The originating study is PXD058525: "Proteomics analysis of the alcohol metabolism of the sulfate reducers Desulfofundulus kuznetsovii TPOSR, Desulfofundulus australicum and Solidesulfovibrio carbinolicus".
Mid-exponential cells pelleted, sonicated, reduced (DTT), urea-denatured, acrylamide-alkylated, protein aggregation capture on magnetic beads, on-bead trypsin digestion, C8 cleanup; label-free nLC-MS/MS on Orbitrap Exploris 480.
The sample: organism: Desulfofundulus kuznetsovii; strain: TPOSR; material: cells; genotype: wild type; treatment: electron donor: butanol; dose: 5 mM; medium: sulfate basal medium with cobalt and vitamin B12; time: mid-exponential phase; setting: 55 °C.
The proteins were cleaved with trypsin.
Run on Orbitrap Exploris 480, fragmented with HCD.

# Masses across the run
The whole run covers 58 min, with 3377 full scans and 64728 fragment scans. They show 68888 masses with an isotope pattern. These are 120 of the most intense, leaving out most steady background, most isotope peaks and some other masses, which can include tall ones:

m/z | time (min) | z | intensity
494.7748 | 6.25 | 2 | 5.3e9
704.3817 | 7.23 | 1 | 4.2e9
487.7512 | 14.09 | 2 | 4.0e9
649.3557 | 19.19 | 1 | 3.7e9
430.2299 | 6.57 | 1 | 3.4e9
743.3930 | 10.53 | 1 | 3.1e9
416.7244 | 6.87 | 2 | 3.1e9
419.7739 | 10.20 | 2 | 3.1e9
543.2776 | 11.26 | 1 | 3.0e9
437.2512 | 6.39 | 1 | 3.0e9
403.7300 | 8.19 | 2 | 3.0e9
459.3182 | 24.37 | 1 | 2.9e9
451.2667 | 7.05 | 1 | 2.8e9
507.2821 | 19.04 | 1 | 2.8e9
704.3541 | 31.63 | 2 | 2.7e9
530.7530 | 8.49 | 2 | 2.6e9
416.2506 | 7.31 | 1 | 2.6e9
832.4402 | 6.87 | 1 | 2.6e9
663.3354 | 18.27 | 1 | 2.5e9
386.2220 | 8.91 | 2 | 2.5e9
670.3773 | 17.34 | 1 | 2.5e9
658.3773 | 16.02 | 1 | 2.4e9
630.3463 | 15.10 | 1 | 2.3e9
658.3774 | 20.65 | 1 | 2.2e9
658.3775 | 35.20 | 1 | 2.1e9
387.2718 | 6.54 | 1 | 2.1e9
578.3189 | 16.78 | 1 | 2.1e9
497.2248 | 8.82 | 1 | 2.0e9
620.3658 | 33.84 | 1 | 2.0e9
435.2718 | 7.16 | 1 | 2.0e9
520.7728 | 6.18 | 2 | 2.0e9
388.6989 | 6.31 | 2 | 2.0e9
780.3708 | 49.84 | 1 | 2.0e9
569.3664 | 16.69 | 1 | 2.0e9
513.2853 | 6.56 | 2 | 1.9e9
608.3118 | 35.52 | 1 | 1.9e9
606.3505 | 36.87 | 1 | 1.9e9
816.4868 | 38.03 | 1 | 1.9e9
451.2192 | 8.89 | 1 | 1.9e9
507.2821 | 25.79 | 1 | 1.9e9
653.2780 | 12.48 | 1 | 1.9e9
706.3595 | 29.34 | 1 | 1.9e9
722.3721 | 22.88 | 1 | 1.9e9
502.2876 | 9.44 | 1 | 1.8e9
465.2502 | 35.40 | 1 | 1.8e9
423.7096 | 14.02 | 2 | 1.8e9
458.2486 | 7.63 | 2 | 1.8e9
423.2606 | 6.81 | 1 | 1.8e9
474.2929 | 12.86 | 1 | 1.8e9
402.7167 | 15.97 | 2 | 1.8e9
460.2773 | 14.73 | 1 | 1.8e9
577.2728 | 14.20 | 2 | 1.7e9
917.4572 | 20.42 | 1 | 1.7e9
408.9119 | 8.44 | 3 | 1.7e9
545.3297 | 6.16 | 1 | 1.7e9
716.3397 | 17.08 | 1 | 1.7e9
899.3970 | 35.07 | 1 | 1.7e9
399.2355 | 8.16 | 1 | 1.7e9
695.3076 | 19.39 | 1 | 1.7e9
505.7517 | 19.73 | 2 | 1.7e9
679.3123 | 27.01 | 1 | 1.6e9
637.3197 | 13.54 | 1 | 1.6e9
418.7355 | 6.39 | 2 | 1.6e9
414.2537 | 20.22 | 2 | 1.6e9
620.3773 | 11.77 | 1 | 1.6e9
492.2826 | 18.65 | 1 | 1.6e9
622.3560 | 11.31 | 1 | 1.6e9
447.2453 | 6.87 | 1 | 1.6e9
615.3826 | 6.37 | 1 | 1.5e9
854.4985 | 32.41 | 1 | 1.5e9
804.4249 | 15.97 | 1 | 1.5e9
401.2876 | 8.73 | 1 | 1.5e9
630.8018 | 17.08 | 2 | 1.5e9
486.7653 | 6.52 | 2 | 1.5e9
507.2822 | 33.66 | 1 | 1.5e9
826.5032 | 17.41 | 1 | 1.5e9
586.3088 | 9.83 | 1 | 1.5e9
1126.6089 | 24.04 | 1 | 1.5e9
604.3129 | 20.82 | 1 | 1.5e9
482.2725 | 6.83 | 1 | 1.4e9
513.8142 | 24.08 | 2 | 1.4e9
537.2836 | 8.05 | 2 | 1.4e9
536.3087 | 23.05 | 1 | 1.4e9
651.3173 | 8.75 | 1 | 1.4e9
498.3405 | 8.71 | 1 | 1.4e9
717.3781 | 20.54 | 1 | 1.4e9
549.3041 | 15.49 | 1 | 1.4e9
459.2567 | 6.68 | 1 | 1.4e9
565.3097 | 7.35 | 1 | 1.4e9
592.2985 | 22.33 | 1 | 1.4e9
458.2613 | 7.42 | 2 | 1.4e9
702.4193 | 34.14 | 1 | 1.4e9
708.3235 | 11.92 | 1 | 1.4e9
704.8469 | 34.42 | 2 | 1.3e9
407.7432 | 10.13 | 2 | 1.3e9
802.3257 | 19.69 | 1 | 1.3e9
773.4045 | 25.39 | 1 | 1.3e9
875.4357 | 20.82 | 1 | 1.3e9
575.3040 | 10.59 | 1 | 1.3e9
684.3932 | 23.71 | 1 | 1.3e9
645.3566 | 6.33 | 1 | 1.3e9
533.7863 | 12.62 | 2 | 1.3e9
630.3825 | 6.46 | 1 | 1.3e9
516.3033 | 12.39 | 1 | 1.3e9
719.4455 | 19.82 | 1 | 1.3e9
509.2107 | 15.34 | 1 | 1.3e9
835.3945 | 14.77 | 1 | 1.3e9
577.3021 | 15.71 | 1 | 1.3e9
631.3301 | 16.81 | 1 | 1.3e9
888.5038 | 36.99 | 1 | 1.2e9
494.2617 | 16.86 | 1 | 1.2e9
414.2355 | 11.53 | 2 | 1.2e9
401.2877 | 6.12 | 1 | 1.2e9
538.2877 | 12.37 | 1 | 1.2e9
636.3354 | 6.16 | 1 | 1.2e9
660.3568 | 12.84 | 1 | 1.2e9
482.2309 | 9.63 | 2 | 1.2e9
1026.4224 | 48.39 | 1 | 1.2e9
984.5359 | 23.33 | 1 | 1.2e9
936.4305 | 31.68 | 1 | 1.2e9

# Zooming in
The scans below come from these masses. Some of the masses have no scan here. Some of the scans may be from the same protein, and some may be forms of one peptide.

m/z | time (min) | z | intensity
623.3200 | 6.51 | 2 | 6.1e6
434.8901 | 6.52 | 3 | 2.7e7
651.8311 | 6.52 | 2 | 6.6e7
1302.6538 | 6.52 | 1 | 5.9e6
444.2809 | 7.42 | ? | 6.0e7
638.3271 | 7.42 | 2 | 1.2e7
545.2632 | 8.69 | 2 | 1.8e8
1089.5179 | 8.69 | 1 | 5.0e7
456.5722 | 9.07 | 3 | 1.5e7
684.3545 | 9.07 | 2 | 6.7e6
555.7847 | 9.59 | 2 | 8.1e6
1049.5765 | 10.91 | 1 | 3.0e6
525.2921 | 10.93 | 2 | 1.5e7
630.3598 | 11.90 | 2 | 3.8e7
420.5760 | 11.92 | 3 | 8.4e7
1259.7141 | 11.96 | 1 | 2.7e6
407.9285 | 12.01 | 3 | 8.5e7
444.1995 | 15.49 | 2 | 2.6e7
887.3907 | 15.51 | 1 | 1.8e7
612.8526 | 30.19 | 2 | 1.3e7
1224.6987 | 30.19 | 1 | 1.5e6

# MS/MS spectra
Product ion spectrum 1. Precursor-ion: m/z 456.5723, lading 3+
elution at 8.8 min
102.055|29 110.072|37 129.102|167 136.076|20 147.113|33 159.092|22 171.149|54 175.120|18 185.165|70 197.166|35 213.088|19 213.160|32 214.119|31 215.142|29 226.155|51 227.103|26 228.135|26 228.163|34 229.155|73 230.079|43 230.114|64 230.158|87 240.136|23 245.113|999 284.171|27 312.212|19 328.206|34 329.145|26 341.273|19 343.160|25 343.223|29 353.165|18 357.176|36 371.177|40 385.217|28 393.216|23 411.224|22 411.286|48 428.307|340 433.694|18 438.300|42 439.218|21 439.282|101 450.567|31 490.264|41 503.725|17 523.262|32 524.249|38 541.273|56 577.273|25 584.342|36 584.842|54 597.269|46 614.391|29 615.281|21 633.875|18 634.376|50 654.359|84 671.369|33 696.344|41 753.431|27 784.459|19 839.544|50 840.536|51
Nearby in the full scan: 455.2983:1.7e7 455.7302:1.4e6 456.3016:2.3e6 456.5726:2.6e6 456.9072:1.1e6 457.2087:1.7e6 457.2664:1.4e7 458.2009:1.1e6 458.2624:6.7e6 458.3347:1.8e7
Peak assignments: 147.113 is y1 +K, 284.171 is y2 +H, 541.273 is y4 +QE, 654.359 is y5 +I, 753.431 is y6 +V, 490.264 is y8++ +PE, 615.281 is b5, 129.102 is y1-H2O, 523.262 is y4-H2O, 524.249 is y4-NH3, 240.136 is b2-H2O, 371.177 is b3-H2O, 597.269 is b5-H2O, 696.344 is b6-H2O, 102.055 is a1, 450.567 is parent-H2O+++, 110.072 is imm(H)
Proposed sequence: EKMPEVIQEHK
Conf.: very high, 99%
From: Redox-sensing transcriptional repressor Rex (rex, A0A1M6L7M0, Desulfofundulus thermosubterraneus)

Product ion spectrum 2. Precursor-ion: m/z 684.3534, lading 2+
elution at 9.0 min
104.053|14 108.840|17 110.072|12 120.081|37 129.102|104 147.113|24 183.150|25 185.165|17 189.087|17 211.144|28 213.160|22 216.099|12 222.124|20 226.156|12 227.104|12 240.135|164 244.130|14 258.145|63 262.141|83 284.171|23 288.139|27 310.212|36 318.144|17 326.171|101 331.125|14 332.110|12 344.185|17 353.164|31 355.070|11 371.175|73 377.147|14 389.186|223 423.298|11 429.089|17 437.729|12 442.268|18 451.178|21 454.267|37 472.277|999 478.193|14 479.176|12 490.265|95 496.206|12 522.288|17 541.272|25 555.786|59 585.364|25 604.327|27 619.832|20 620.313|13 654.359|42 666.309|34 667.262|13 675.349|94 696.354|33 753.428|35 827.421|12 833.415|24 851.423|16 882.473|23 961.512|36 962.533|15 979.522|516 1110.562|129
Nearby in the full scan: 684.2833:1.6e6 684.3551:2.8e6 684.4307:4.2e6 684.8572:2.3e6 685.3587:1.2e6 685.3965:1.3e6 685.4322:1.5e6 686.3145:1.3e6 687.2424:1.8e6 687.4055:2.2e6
Same neutral mass as scan 1, in a different charge state and at about the same time. Recurring here: scan 1's y1, y2, y4, y5, y6 and y8++.
Peak assignments: 147.113 is y1 +K, 284.171 is y2 +H, 541.272 is y4 +QE, 654.359 is y5 +I, 753.428 is y6 +V, 882.473 is y7 +E, 979.522 is y8 +P, 490.265 is y8++, 1110.562 is y9 +M, 555.786 is y9++, 619.832 is y10++ +K, 258.145 is b2 +EK, 389.186 is b3 +M, 129.102 is y1-H2O, 961.512 is y8-H2O, 240.135 is b2-H2O, 371.175 is b3-H2O, 675.349 is parent-H2O++, 185.165 is int. VI-CO, 213.160 is int. VI, 227.104 is int. PE, 326.171 is int. PEV, 696.354 is int. PEVIQE, 104.053 is imm(M), 110.072 is imm(H)
Proposed sequence: EKMPEVIQEHK
Conf.: very high, 99%
From: Redox-sensing transcriptional repressor Rex (rex, A0A1M6L7M0, Desulfofundulus thermosubterraneus)

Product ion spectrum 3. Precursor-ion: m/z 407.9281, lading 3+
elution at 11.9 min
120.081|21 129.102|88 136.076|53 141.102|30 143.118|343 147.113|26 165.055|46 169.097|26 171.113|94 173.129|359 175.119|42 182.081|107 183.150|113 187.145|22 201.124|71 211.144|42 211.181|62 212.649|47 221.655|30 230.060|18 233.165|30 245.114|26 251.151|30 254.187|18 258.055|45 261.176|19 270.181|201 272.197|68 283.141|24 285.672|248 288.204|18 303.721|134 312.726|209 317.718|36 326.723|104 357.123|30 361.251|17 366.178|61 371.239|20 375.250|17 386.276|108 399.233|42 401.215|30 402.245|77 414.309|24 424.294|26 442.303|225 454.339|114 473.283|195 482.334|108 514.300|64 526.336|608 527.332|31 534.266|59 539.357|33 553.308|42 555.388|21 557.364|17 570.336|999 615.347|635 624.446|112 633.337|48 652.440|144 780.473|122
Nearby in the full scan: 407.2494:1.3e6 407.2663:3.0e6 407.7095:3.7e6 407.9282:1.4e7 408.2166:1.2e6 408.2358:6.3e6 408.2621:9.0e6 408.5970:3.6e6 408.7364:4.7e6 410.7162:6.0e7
Peak assignments: no ion series assigned
Proposed sequence: not identified

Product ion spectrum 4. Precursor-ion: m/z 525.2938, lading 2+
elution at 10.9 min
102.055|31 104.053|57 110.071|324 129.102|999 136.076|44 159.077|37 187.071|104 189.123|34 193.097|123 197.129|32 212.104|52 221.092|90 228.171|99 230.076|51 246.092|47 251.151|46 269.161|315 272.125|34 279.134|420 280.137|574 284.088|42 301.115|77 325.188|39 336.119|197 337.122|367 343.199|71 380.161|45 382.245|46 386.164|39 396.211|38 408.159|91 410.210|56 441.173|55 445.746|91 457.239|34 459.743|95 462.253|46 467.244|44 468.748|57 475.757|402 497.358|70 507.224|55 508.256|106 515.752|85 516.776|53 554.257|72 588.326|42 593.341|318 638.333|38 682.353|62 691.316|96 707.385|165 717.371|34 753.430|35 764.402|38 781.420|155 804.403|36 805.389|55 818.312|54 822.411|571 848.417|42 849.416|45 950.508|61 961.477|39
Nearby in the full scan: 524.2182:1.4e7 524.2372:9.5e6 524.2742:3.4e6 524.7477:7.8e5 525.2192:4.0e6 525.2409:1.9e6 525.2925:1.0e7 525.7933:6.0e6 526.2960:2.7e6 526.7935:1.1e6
Peak assignments: 269.161 is y2 +HL, 382.245 is y3 +I, 593.341 is y5 +PN, 707.385 is y6 +N, 822.411 is y7 +D, 950.508 is y8 +K, 475.757 is y8++, 228.171 is b2 +VK, 343.199 is b3 +D, 457.239 is b4 +N, 781.420 is b7 +PNI, 459.743 is b8++ +H, 251.151 is y2-H2O, 804.403 is y7-H2O, 805.389 is y7-NH3, 467.244 is y8-NH3++, 325.188 is b3-H2O, 753.430 is a7, 516.776 is parent-NH3++, 441.173 is int. DNPN, 110.071 is imm(H)
Proposed sequence: VKDNPNIHL
Conf.: very high, 99%
From: Quinone-modifying oxidoreductase subunit QmoA (SAMN02745219_03059, A0A1M6L541, Desulfofundulus thermosubterraneus)

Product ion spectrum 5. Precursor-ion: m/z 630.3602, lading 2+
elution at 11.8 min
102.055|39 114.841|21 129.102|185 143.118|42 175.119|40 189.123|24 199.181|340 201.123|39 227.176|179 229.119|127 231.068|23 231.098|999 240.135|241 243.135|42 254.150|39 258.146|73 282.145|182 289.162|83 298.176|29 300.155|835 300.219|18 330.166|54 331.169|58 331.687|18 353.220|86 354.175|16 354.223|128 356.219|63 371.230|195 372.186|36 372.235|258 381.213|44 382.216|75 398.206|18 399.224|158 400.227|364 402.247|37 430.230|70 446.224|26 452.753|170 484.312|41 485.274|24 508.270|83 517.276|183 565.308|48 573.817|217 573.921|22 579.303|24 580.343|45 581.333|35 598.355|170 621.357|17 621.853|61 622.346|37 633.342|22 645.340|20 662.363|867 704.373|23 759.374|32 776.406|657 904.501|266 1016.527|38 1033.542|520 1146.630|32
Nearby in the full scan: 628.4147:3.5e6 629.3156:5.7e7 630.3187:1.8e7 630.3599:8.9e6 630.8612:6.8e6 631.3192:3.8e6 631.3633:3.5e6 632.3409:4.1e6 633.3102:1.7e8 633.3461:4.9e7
Peak assignments: 175.119 is y1 +R, 289.162 is y3 +GG, 402.247 is y4 +L, 565.308 is y5 +Y, 662.363 is y6 +P, 331.687 is y6++, 776.406 is y7 +N, 904.501 is y8 +K, 452.753 is y8++, 1033.542 is y9 +E, 517.276 is y9++, 1146.630 is y10 +I, 573.817 is y10++, 227.176 is b2 +II, 356.219 is b3 +E, 484.312 is b4 +K, 598.355 is b5 +N, 645.340 is y6-NH3, 759.374 is y7-NH3, 508.270 is y9-H2O++, 580.343 is b5-H2O, 581.333 is b5-NH3, 199.181 is a2, 621.357 is parent-H2O++, 621.853 is parent-NH3++, 240.135 is int. EK-H2O, 243.135 is int. IE, 258.146 is int. EK, 353.220 is int. IEK-H2O, 354.175 is int. EKN-H2O, 371.230 is int. IEK, 372.186 is int. EKN, 485.274 is int. IEKN, 102.055 is imm(E)
Proposed sequence: IIEKNPYLGGR
Conf.: very high, 99%
From: Quinone-modifying oxidoreductase subunit QmoA (SAMN02745219_03059, A0A1M6L541, Desulfofundulus thermosubterraneus)

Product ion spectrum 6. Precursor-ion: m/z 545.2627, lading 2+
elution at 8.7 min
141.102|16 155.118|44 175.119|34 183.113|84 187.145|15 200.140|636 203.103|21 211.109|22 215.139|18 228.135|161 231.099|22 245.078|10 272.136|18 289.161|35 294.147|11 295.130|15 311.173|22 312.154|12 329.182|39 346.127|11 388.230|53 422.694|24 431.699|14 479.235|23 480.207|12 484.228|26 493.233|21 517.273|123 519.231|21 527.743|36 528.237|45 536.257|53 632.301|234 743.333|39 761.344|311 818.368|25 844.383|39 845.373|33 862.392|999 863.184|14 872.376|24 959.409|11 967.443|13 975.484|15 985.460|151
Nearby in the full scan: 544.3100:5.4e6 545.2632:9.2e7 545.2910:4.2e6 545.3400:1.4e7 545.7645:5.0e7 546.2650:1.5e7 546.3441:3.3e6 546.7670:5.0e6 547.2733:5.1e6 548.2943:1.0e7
Peak assignments: 175.119 is y1 +R, 289.161 is y2 +N, 388.230 is y3 +V, 517.273 is y4 +E, 632.301 is y5 +D, 761.344 is y6 +E, 862.392 is y7 +T, 431.699 is y7++, 975.484 is y8 +L, 228.135 is b2 +NL, 329.182 is b3 +T, 272.136 is y2-NH3, 743.333 is y6-H2O, 844.383 is y7-H2O, 422.694 is y7-H2O++, 479.235 is y8-H2O++, 211.109 is b2-NH3, 311.173 is b3-H2O, 312.154 is b3-NH3, 200.140 is a2, 536.257 is parent-H2O++, 187.145 is int. LT-CO, 203.103 is int. TE-CO, 215.139 is int. LT, 231.099 is int. TE, 245.078 is int. ED, 346.127 is int. TED
Proposed sequence: NLTEDEVNR
Conf.: very high, 99%
From: Small ribosomal subunit protein uS13 (rpsM, A0A1M6GA40, Desulfofundulus thermosubterraneus)

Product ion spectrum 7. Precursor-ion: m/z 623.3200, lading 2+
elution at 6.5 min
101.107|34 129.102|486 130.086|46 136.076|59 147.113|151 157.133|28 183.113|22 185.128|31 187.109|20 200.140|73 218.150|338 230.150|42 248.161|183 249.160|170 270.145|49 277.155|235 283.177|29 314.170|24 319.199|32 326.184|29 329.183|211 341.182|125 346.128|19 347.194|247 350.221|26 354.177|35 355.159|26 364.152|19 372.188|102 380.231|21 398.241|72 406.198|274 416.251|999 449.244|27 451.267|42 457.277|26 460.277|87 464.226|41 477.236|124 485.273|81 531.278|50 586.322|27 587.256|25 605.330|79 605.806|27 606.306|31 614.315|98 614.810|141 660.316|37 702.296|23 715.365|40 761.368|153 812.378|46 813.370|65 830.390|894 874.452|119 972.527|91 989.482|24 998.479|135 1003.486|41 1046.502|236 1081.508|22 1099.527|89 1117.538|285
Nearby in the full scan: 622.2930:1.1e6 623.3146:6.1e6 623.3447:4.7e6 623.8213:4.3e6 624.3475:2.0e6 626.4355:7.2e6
Peak assignments: 147.113 is y1 +K, 248.161 is y2 +T, 319.199 is y3 +A, 416.251 is y4 +P, 531.278 is y5 +D, 660.316 is y6 +E, 761.368 is y7 +T, 874.452 is y8 +I, 989.482 is y9 +D, 1046.502 is y10 +G, 1117.538 is y11 +A, 200.140 is b2 +KA, 372.188 is b4 +GD, 485.273 is b5 +I, 586.322 is b6 +T, 715.365 is b7 +E, 830.390 is b8 +D, 464.226 is b9++ +P, 998.479 is b10 +A, 1099.527 is b11 +T, 129.102 is y1-H2O, 130.086 is y1-NH3, 230.150 is y2-H2O, 398.241 is y4-H2O, 183.113 is b2-NH3, 354.177 is b4-H2O, 355.159 is b4-NH3, 812.378 is b8-H2O, 813.370 is b8-NH3, 1081.508 is b11-H2O, 101.107 is a1, 457.277 is a5, 614.315 is parent-H2O++, 614.810 is parent-NH3++, 270.145 is int. PAT, 346.128 is int. TED
Proposed sequence: KAGDITEDPATK
Conf.: very high, 99%
From: Quinone-modifying oxidoreductase subunit QmoA (SAMN02745219_03059, A0A1M6L541, Desulfofundulus thermosubterraneus)

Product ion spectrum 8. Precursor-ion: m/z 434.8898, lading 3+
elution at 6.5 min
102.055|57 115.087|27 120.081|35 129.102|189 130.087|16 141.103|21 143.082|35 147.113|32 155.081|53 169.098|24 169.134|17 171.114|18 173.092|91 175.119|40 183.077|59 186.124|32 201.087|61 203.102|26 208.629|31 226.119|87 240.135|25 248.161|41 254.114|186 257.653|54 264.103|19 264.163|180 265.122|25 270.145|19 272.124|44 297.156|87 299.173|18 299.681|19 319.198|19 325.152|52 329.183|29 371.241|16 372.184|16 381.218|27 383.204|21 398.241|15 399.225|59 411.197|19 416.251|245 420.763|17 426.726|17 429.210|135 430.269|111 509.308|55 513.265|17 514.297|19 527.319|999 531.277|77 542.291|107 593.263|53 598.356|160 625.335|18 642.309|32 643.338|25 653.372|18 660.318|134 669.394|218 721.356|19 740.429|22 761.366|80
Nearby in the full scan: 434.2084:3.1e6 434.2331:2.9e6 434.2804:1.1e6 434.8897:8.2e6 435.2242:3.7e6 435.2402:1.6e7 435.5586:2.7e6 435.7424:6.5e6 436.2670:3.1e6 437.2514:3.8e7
Against scan 7, the neutral mass is about 57.02 Da heavier. The peaks in common include that scan's y1, y2, y3, y4, y5, y6 and y7. Moved by the same mass: scan 7's b4 to 429.210 (b5 here), b5 to 542.291 (b6 here), b6 to 643.338 (b7 here).
Peak assignments: 147.113 is y1 +K, 248.161 is y2 +T, 319.198 is y3 +A, 416.251 is y4 +P, 208.629 is y4++, 531.277 is y5 +D, 660.318 is y6 +E, 761.366 is y7 +T, 186.124 is b2 +GK, 429.210 is b5 +AGD, 542.291 is b6 +I, 643.338 is b7 +T, 129.102 is y1-H2O, 130.087 is y1-NH3, 398.241 is y4-H2O, 399.225 is y4-NH3, 513.265 is y5-H2O, 642.309 is y6-H2O, 372.184 is y7-H2O++, 169.098 is b2-NH3, 240.135 is b3-NH3, 120.081 is b3-H2O++, 297.156 is b4-NH3, 411.197 is b5-H2O, 625.335 is b7-H2O, 514.297 is a6, 270.145 is int. PAT, 102.055 is imm(E)
Proposed sequence: GKAGDITEDPATK
Conf.: very high, 99%
From: Quinone-modifying oxidoreductase subunit QmoA (SAMN02745219_03059, A0A1M6L541, Desulfofundulus thermosubterraneus)

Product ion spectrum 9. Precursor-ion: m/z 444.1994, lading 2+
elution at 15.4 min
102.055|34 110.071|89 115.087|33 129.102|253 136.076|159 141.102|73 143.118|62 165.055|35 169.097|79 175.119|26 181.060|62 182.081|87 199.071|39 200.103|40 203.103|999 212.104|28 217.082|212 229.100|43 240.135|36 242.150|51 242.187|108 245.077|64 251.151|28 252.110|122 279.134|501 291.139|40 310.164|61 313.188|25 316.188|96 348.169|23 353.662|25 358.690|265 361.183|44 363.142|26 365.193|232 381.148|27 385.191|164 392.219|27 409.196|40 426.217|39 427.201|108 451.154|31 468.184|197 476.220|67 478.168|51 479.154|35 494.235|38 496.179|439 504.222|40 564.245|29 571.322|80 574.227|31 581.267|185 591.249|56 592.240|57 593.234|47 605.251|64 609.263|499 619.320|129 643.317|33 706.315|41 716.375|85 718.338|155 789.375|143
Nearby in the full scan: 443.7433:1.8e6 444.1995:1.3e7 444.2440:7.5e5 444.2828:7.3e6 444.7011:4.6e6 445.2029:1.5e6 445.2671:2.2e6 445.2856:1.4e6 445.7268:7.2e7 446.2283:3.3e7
Peak assignments: 182.081 is y1 +Y, 279.134 is y2 +P, 392.219 is y3 +L, 643.317 is y5 +NH, 245.077 is b2 +DE, 496.179 is b4 +NH, 609.263 is b5 +L, 706.315 is b6 +P, 353.662 is b6++, 478.168 is b4-H2O, 479.154 is b4-NH3, 591.249 is b5-H2O, 592.240 is b5-NH3, 217.082 is a2, 468.184 is a4, 581.267 is a5, 365.193 is int. NHL, 494.235 is int. ENHL, 102.055 is imm(E), 110.071 is imm(H), 136.076 is imm(Y)
Proposed sequence: DENHLPY
Conf.: high, 85%
From: Quinone-modifying oxidoreductase subunit QmoA (SAMN02745219_03059, A0A1M6L541, Desulfofundulus thermosubterraneus)

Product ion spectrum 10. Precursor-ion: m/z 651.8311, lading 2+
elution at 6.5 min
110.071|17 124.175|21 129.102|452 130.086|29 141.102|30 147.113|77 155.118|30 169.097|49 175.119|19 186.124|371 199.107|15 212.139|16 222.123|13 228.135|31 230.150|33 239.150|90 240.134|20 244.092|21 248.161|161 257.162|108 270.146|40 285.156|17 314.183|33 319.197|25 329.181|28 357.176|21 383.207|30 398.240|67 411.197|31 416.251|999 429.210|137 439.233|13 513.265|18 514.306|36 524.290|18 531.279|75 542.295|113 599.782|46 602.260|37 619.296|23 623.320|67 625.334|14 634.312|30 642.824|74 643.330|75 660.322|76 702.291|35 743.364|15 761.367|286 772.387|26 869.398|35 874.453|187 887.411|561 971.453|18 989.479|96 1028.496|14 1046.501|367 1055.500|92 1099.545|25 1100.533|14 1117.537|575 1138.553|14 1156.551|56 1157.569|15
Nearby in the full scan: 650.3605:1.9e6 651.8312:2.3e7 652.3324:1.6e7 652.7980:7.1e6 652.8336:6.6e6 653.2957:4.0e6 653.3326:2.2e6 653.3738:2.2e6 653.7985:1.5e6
The same neutral mass as scan 8, at another charge and at about the same time. Recurring here: that scan's b6, y1, y2, y3, y4, y5, y6 and y7.
Peak assignments: 147.113 is y1 +K, 248.161 is y2 +T, 319.197 is y3 +A, 416.251 is y4 +P, 531.279 is y5 +D, 660.322 is y6 +E, 761.367 is y7 +T, 874.453 is y8 +I, 989.479 is y9 +D, 1046.501 is y10 +G, 1117.537 is y11 +A, 623.320 is y12++ +K, 186.124 is b2 +GK, 257.162 is b3 +A, 314.183 is b4 +G, 429.210 is b5 +D, 542.295 is b6 +I, 772.387 is b8 +TE, 887.411 is b9 +D, 1055.500 is b11 +PA, 1156.551 is b12 +T, 129.102 is y1-H2O, 130.086 is y1-NH3, 230.150 is y2-H2O, 398.240 is y4-H2O, 513.265 is y5-H2O, 743.364 is y7-H2O, 1028.496 is y10-H2O, 169.097 is b2-NH3, 239.150 is b3-H2O, 240.134 is b3-NH3, 411.197 is b5-H2O, 625.334 is b7-H2O, 869.398 is b9-H2O, 642.824 is parent-H2O++, 244.092 is int. AGD, 270.146 is int. PAT, 357.176 is int. AGDI, 643.330 is parent-H2O++ iso1
Proposed sequence: GKAGDITEDPATK
Conf.: very high, 99%
From: Quinone-modifying oxidoreductase subunit QmoA (SAMN02745219_03059, A0A1M6L541, Desulfofundulus thermosubterraneus)

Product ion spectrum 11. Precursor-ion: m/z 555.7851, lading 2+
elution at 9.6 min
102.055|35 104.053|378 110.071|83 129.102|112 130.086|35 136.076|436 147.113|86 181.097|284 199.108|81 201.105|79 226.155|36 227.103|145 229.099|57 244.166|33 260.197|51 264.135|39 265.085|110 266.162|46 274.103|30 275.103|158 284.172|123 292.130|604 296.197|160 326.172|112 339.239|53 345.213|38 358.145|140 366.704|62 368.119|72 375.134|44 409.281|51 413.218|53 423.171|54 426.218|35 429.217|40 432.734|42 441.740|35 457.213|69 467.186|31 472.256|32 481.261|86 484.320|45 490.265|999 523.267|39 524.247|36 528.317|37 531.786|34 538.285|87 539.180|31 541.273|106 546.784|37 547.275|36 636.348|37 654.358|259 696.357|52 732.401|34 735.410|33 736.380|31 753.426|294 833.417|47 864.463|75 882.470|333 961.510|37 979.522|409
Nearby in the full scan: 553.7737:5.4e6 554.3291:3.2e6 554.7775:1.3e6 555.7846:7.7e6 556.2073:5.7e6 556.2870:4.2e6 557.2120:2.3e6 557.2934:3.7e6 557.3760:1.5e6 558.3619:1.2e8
Relative to scan 2, this peptide measures about 257.14 Da lighter. Shared peaks include scan 2's y1, y2, y4, y5, y6, y7, y8 and y8++.
Peak assignments: 147.113 is y1 +K, 284.172 is y2 +H, 413.218 is y3 +E, 541.273 is y4 +Q, 654.358 is y5 +I, 753.426 is y6 +V, 882.470 is y7 +E, 441.740 is y7++, 979.522 is y8 +P, 490.265 is y8++, 229.099 is b2 +MP, 358.145 is b3 +E, 457.213 is b4 +V, 129.102 is y1-H2O, 130.086 is y1-NH3, 266.162 is y2-H2O, 523.267 is y4-H2O, 524.247 is y4-NH3, 636.348 is y5-H2O, 735.410 is y6-H2O, 864.463 is y7-H2O, 432.734 is y7-H2O++, 961.510 is y8-H2O, 481.261 is y8-H2O++, 201.105 is a2, 429.217 is a4, 546.784 is parent-H2O++, 547.275 is parent-NH3++, 199.108 is int. PE-CO, 227.103 is int. PE, 326.172 is int. PEV, 696.357 is int. PEVIQE, 102.055 is imm(E), 104.053 is imm(M), 110.071 is imm(H)
Proposed sequence: MPEVIQEHK
Conf.: very high, 99%
From: Redox-sensing transcriptional repressor Rex (rex, A0A1M6L7M0, Desulfofundulus thermosubterraneus)

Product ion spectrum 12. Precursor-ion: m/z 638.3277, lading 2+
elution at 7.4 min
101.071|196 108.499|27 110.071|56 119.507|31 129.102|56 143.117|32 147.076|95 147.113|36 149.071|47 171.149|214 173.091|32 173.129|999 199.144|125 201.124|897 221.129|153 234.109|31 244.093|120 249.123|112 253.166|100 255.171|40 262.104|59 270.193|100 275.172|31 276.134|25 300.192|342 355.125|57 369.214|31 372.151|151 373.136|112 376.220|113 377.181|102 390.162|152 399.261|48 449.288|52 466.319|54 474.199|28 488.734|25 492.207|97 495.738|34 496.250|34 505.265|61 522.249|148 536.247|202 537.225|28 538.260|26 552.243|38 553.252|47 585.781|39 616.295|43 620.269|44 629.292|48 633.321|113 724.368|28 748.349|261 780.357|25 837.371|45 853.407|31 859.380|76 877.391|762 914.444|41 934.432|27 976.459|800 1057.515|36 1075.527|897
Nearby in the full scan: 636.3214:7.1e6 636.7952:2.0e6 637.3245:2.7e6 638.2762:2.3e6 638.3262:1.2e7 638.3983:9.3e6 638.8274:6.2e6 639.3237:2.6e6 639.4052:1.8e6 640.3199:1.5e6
Peak assignments: 147.113 is y1 +K, 275.172 is y2 +Q, 376.220 is y3 +T, 505.265 is y4 +E, 633.321 is y5 +Q, 748.349 is y6 +D, 877.391 is y7 +E, 976.459 is y8 +V, 488.734 is y8++, 1075.527 is y9 +V, 201.124 is b2 +TV, 300.192 is b3 +V, 399.261 is b4 +V, 129.102 is y1-H2O, 616.295 is y5-NH3, 859.380 is y7-H2O, 1057.515 is y9-H2O, 173.129 is a2, 171.149 is int. VV-CO, 199.144 is int. VV, 244.093 is int. DQ, 355.125 is int. EDQ-H2O, 373.136 is int. EDQ, 101.071 is imm(Q)
Proposed sequence: TVVVEDQETQK
Conf.: very high, 99%
From: Quinone-modifying oxidoreductase subunit QmoA (SAMN02745219_03059, A0A1M6L541, Desulfofundulus thermosubterraneus)

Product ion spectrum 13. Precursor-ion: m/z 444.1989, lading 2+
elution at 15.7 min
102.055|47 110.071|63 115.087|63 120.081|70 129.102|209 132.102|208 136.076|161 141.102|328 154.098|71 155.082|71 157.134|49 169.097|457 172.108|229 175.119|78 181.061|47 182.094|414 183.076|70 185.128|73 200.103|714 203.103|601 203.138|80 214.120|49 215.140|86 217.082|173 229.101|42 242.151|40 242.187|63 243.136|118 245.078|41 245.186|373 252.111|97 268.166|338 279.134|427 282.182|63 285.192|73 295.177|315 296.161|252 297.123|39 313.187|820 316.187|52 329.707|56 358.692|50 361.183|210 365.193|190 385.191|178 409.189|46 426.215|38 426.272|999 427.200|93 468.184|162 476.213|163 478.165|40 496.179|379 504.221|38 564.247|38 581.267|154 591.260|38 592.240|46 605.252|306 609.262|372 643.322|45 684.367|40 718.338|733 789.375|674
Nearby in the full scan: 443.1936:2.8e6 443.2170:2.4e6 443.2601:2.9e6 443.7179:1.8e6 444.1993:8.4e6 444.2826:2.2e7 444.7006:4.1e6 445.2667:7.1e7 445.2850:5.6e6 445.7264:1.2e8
The same neutral mass and time as scan 9, whose b2, b4, b5, y2 and y5 recur. So it is probably the same peptide, though this scan can't settle it alone.
Peak assignments: no ion series assigned
Proposed sequence: unknown

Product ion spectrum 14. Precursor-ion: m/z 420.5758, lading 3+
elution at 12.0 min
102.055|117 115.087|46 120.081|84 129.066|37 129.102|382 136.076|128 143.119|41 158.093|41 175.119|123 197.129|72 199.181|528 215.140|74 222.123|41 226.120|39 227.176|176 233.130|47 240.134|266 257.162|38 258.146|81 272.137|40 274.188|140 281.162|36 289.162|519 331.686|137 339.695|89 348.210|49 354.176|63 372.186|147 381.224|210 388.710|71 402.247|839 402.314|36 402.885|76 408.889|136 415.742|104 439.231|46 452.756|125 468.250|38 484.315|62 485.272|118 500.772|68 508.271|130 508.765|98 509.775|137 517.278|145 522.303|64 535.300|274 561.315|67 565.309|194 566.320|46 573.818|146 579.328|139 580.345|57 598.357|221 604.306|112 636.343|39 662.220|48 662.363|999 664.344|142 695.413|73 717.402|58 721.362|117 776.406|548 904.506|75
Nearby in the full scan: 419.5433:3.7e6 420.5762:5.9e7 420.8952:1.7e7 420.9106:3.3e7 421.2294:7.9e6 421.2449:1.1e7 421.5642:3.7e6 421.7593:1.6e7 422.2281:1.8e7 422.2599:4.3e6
Same neutral mass as scan 5, at another charge and at about the same time. Recurring here: that scan's y5, y6, y6++, y7, y8, y8++, y9++ and y10++.
Peak assignments: 175.119 is y1 +R, 289.162 is y3 +GG, 402.247 is y4 +L, 565.309 is y5 +Y, 662.363 is y6 +P, 331.686 is y6++, 776.406 is y7 +N, 388.710 is y7++, 904.506 is y8 +K, 452.756 is y8++, 517.278 is y9++ +E, 573.818 is y10++ +I, 227.176 is b2 +II, 484.315 is b4 +EK, 598.357 is b5 +N, 695.413 is b6 +P, 348.210 is b6++, 158.093 is y1-NH3, 272.137 is y3-NH3, 508.271 is y9-H2O++, 508.765 is y9-NH3++, 580.345 is b5-H2O, 339.695 is b6-NH3++, 199.181 is a2, 240.134 is int. EK-H2O, 258.146 is int. EK, 354.176 is int. EKN-H2O, 372.186 is int. EKN, 485.272 is int. IEKN, 102.055 is imm(E), 136.076 is imm(Y)
Proposed sequence: IIEKNPYLGGR
Conf.: very high, 99%
From: Quinone-modifying oxidoreductase subunit QmoA (SAMN02745219_03059, A0A1M6L541, Desulfofundulus thermosubterraneus)

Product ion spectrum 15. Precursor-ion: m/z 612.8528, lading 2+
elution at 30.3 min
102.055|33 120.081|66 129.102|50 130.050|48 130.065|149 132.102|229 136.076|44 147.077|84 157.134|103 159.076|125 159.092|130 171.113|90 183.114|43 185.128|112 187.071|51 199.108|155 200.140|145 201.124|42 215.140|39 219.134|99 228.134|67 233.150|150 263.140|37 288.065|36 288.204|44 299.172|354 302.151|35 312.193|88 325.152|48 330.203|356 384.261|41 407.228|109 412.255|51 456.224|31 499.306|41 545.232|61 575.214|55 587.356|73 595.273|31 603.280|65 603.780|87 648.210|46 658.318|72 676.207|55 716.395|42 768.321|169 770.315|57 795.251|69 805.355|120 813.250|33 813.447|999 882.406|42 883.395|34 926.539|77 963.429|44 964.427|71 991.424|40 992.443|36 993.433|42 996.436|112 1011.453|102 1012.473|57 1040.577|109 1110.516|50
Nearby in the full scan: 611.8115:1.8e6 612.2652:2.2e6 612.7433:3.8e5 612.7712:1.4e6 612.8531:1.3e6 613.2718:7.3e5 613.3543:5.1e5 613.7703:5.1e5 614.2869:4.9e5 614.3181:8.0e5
Peak assignments: 288.204 is y2 +IR, 587.356 is y5 +GIE, 716.395 is y6 +E, 813.447 is y7 +P, 407.228 is y7++, 926.539 is y8 +L, 1040.577 is y9 +N, 185.128 is b2 +AL, 299.172 is b3 +N, 412.255 is b4 +L, 157.134 is a2, 384.261 is a4, 102.055 is imm(E)
Proposed sequence: ALNLPEGIEIR
Conf.: very high, 99%
From: Redox-sensing transcriptional repressor Rex (rex, A0A1M6L7M0, Desulfofundulus thermosubterraneus)

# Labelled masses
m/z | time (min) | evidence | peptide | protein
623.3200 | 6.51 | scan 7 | KAGDITEDPATK | Quinone-modifying oxidoreductase subunit QmoA (A0A1M6L541)
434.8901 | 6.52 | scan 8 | GKAGDITEDPATK | Quinone-modifying oxidoreductase subunit QmoA (A0A1M6L541)
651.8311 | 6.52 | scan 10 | GKAGDITEDPATK | Quinone-modifying oxidoreductase subunit QmoA (A0A1M6L541)
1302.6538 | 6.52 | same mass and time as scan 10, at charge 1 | GKAGDITEDPATK | Quinone-modifying oxidoreductase subunit QmoA (A0A1M6L541)
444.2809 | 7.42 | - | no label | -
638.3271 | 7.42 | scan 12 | TVVVEDQETQK | Quinone-modifying oxidoreductase subunit QmoA (A0A1M6L541)
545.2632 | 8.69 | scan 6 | NLTEDEVNR | rpsM
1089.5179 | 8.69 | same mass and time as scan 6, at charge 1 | NLTEDEVNR | rpsM
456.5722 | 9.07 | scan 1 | EKMPEVIQEHK | rex
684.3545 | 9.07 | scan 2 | EKMPEVIQEHK | rex
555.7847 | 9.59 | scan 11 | MPEVIQEHK | rex
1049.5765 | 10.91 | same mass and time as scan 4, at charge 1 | VKDNPNIHL | Quinone-modifying oxidoreductase subunit QmoA (A0A1M6L541)
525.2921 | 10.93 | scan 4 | VKDNPNIHL | Quinone-modifying oxidoreductase subunit QmoA (A0A1M6L541)
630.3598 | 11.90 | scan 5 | IIEKNPYLGGR | Quinone-modifying oxidoreductase subunit QmoA (A0A1M6L541)
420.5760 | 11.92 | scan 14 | IIEKNPYLGGR | Quinone-modifying oxidoreductase subunit QmoA (A0A1M6L541)
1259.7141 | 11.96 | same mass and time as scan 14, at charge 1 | IIEKNPYLGGR | Quinone-modifying oxidoreductase subunit QmoA (A0A1M6L541)
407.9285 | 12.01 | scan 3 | no label | -
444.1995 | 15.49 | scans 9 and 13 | DENHLPY | Quinone-modifying oxidoreductase subunit QmoA (A0A1M6L541)
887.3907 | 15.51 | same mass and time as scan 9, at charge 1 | DENHLPY | Quinone-modifying oxidoreductase subunit QmoA (A0A1M6L541)
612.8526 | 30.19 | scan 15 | ALNLPEGIEIR | rex
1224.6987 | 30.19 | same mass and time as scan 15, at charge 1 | ALNLPEGIEIR | rex

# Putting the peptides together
- Scans 1, 2, 11 and 15: 3 peptides of Redox-sensing transcriptional repressor Rex (rex, A0A1M6L7M0, Desulfofundulus thermosubterraneus). These scans cover residues 135-145 and 180-190 of its 213 residues.
- Scans 4, 5, 7, 8, 9, 10, 12 and 14: 6 peptides of Quinone-modifying oxidoreductase subunit QmoA (SAMN02745219_03059, A0A1M6L541, Desulfofundulus thermosubterraneus). These scans cover residues 31-41, 250-256, 301-309, 312-324 and 327-337 of its 413 residues.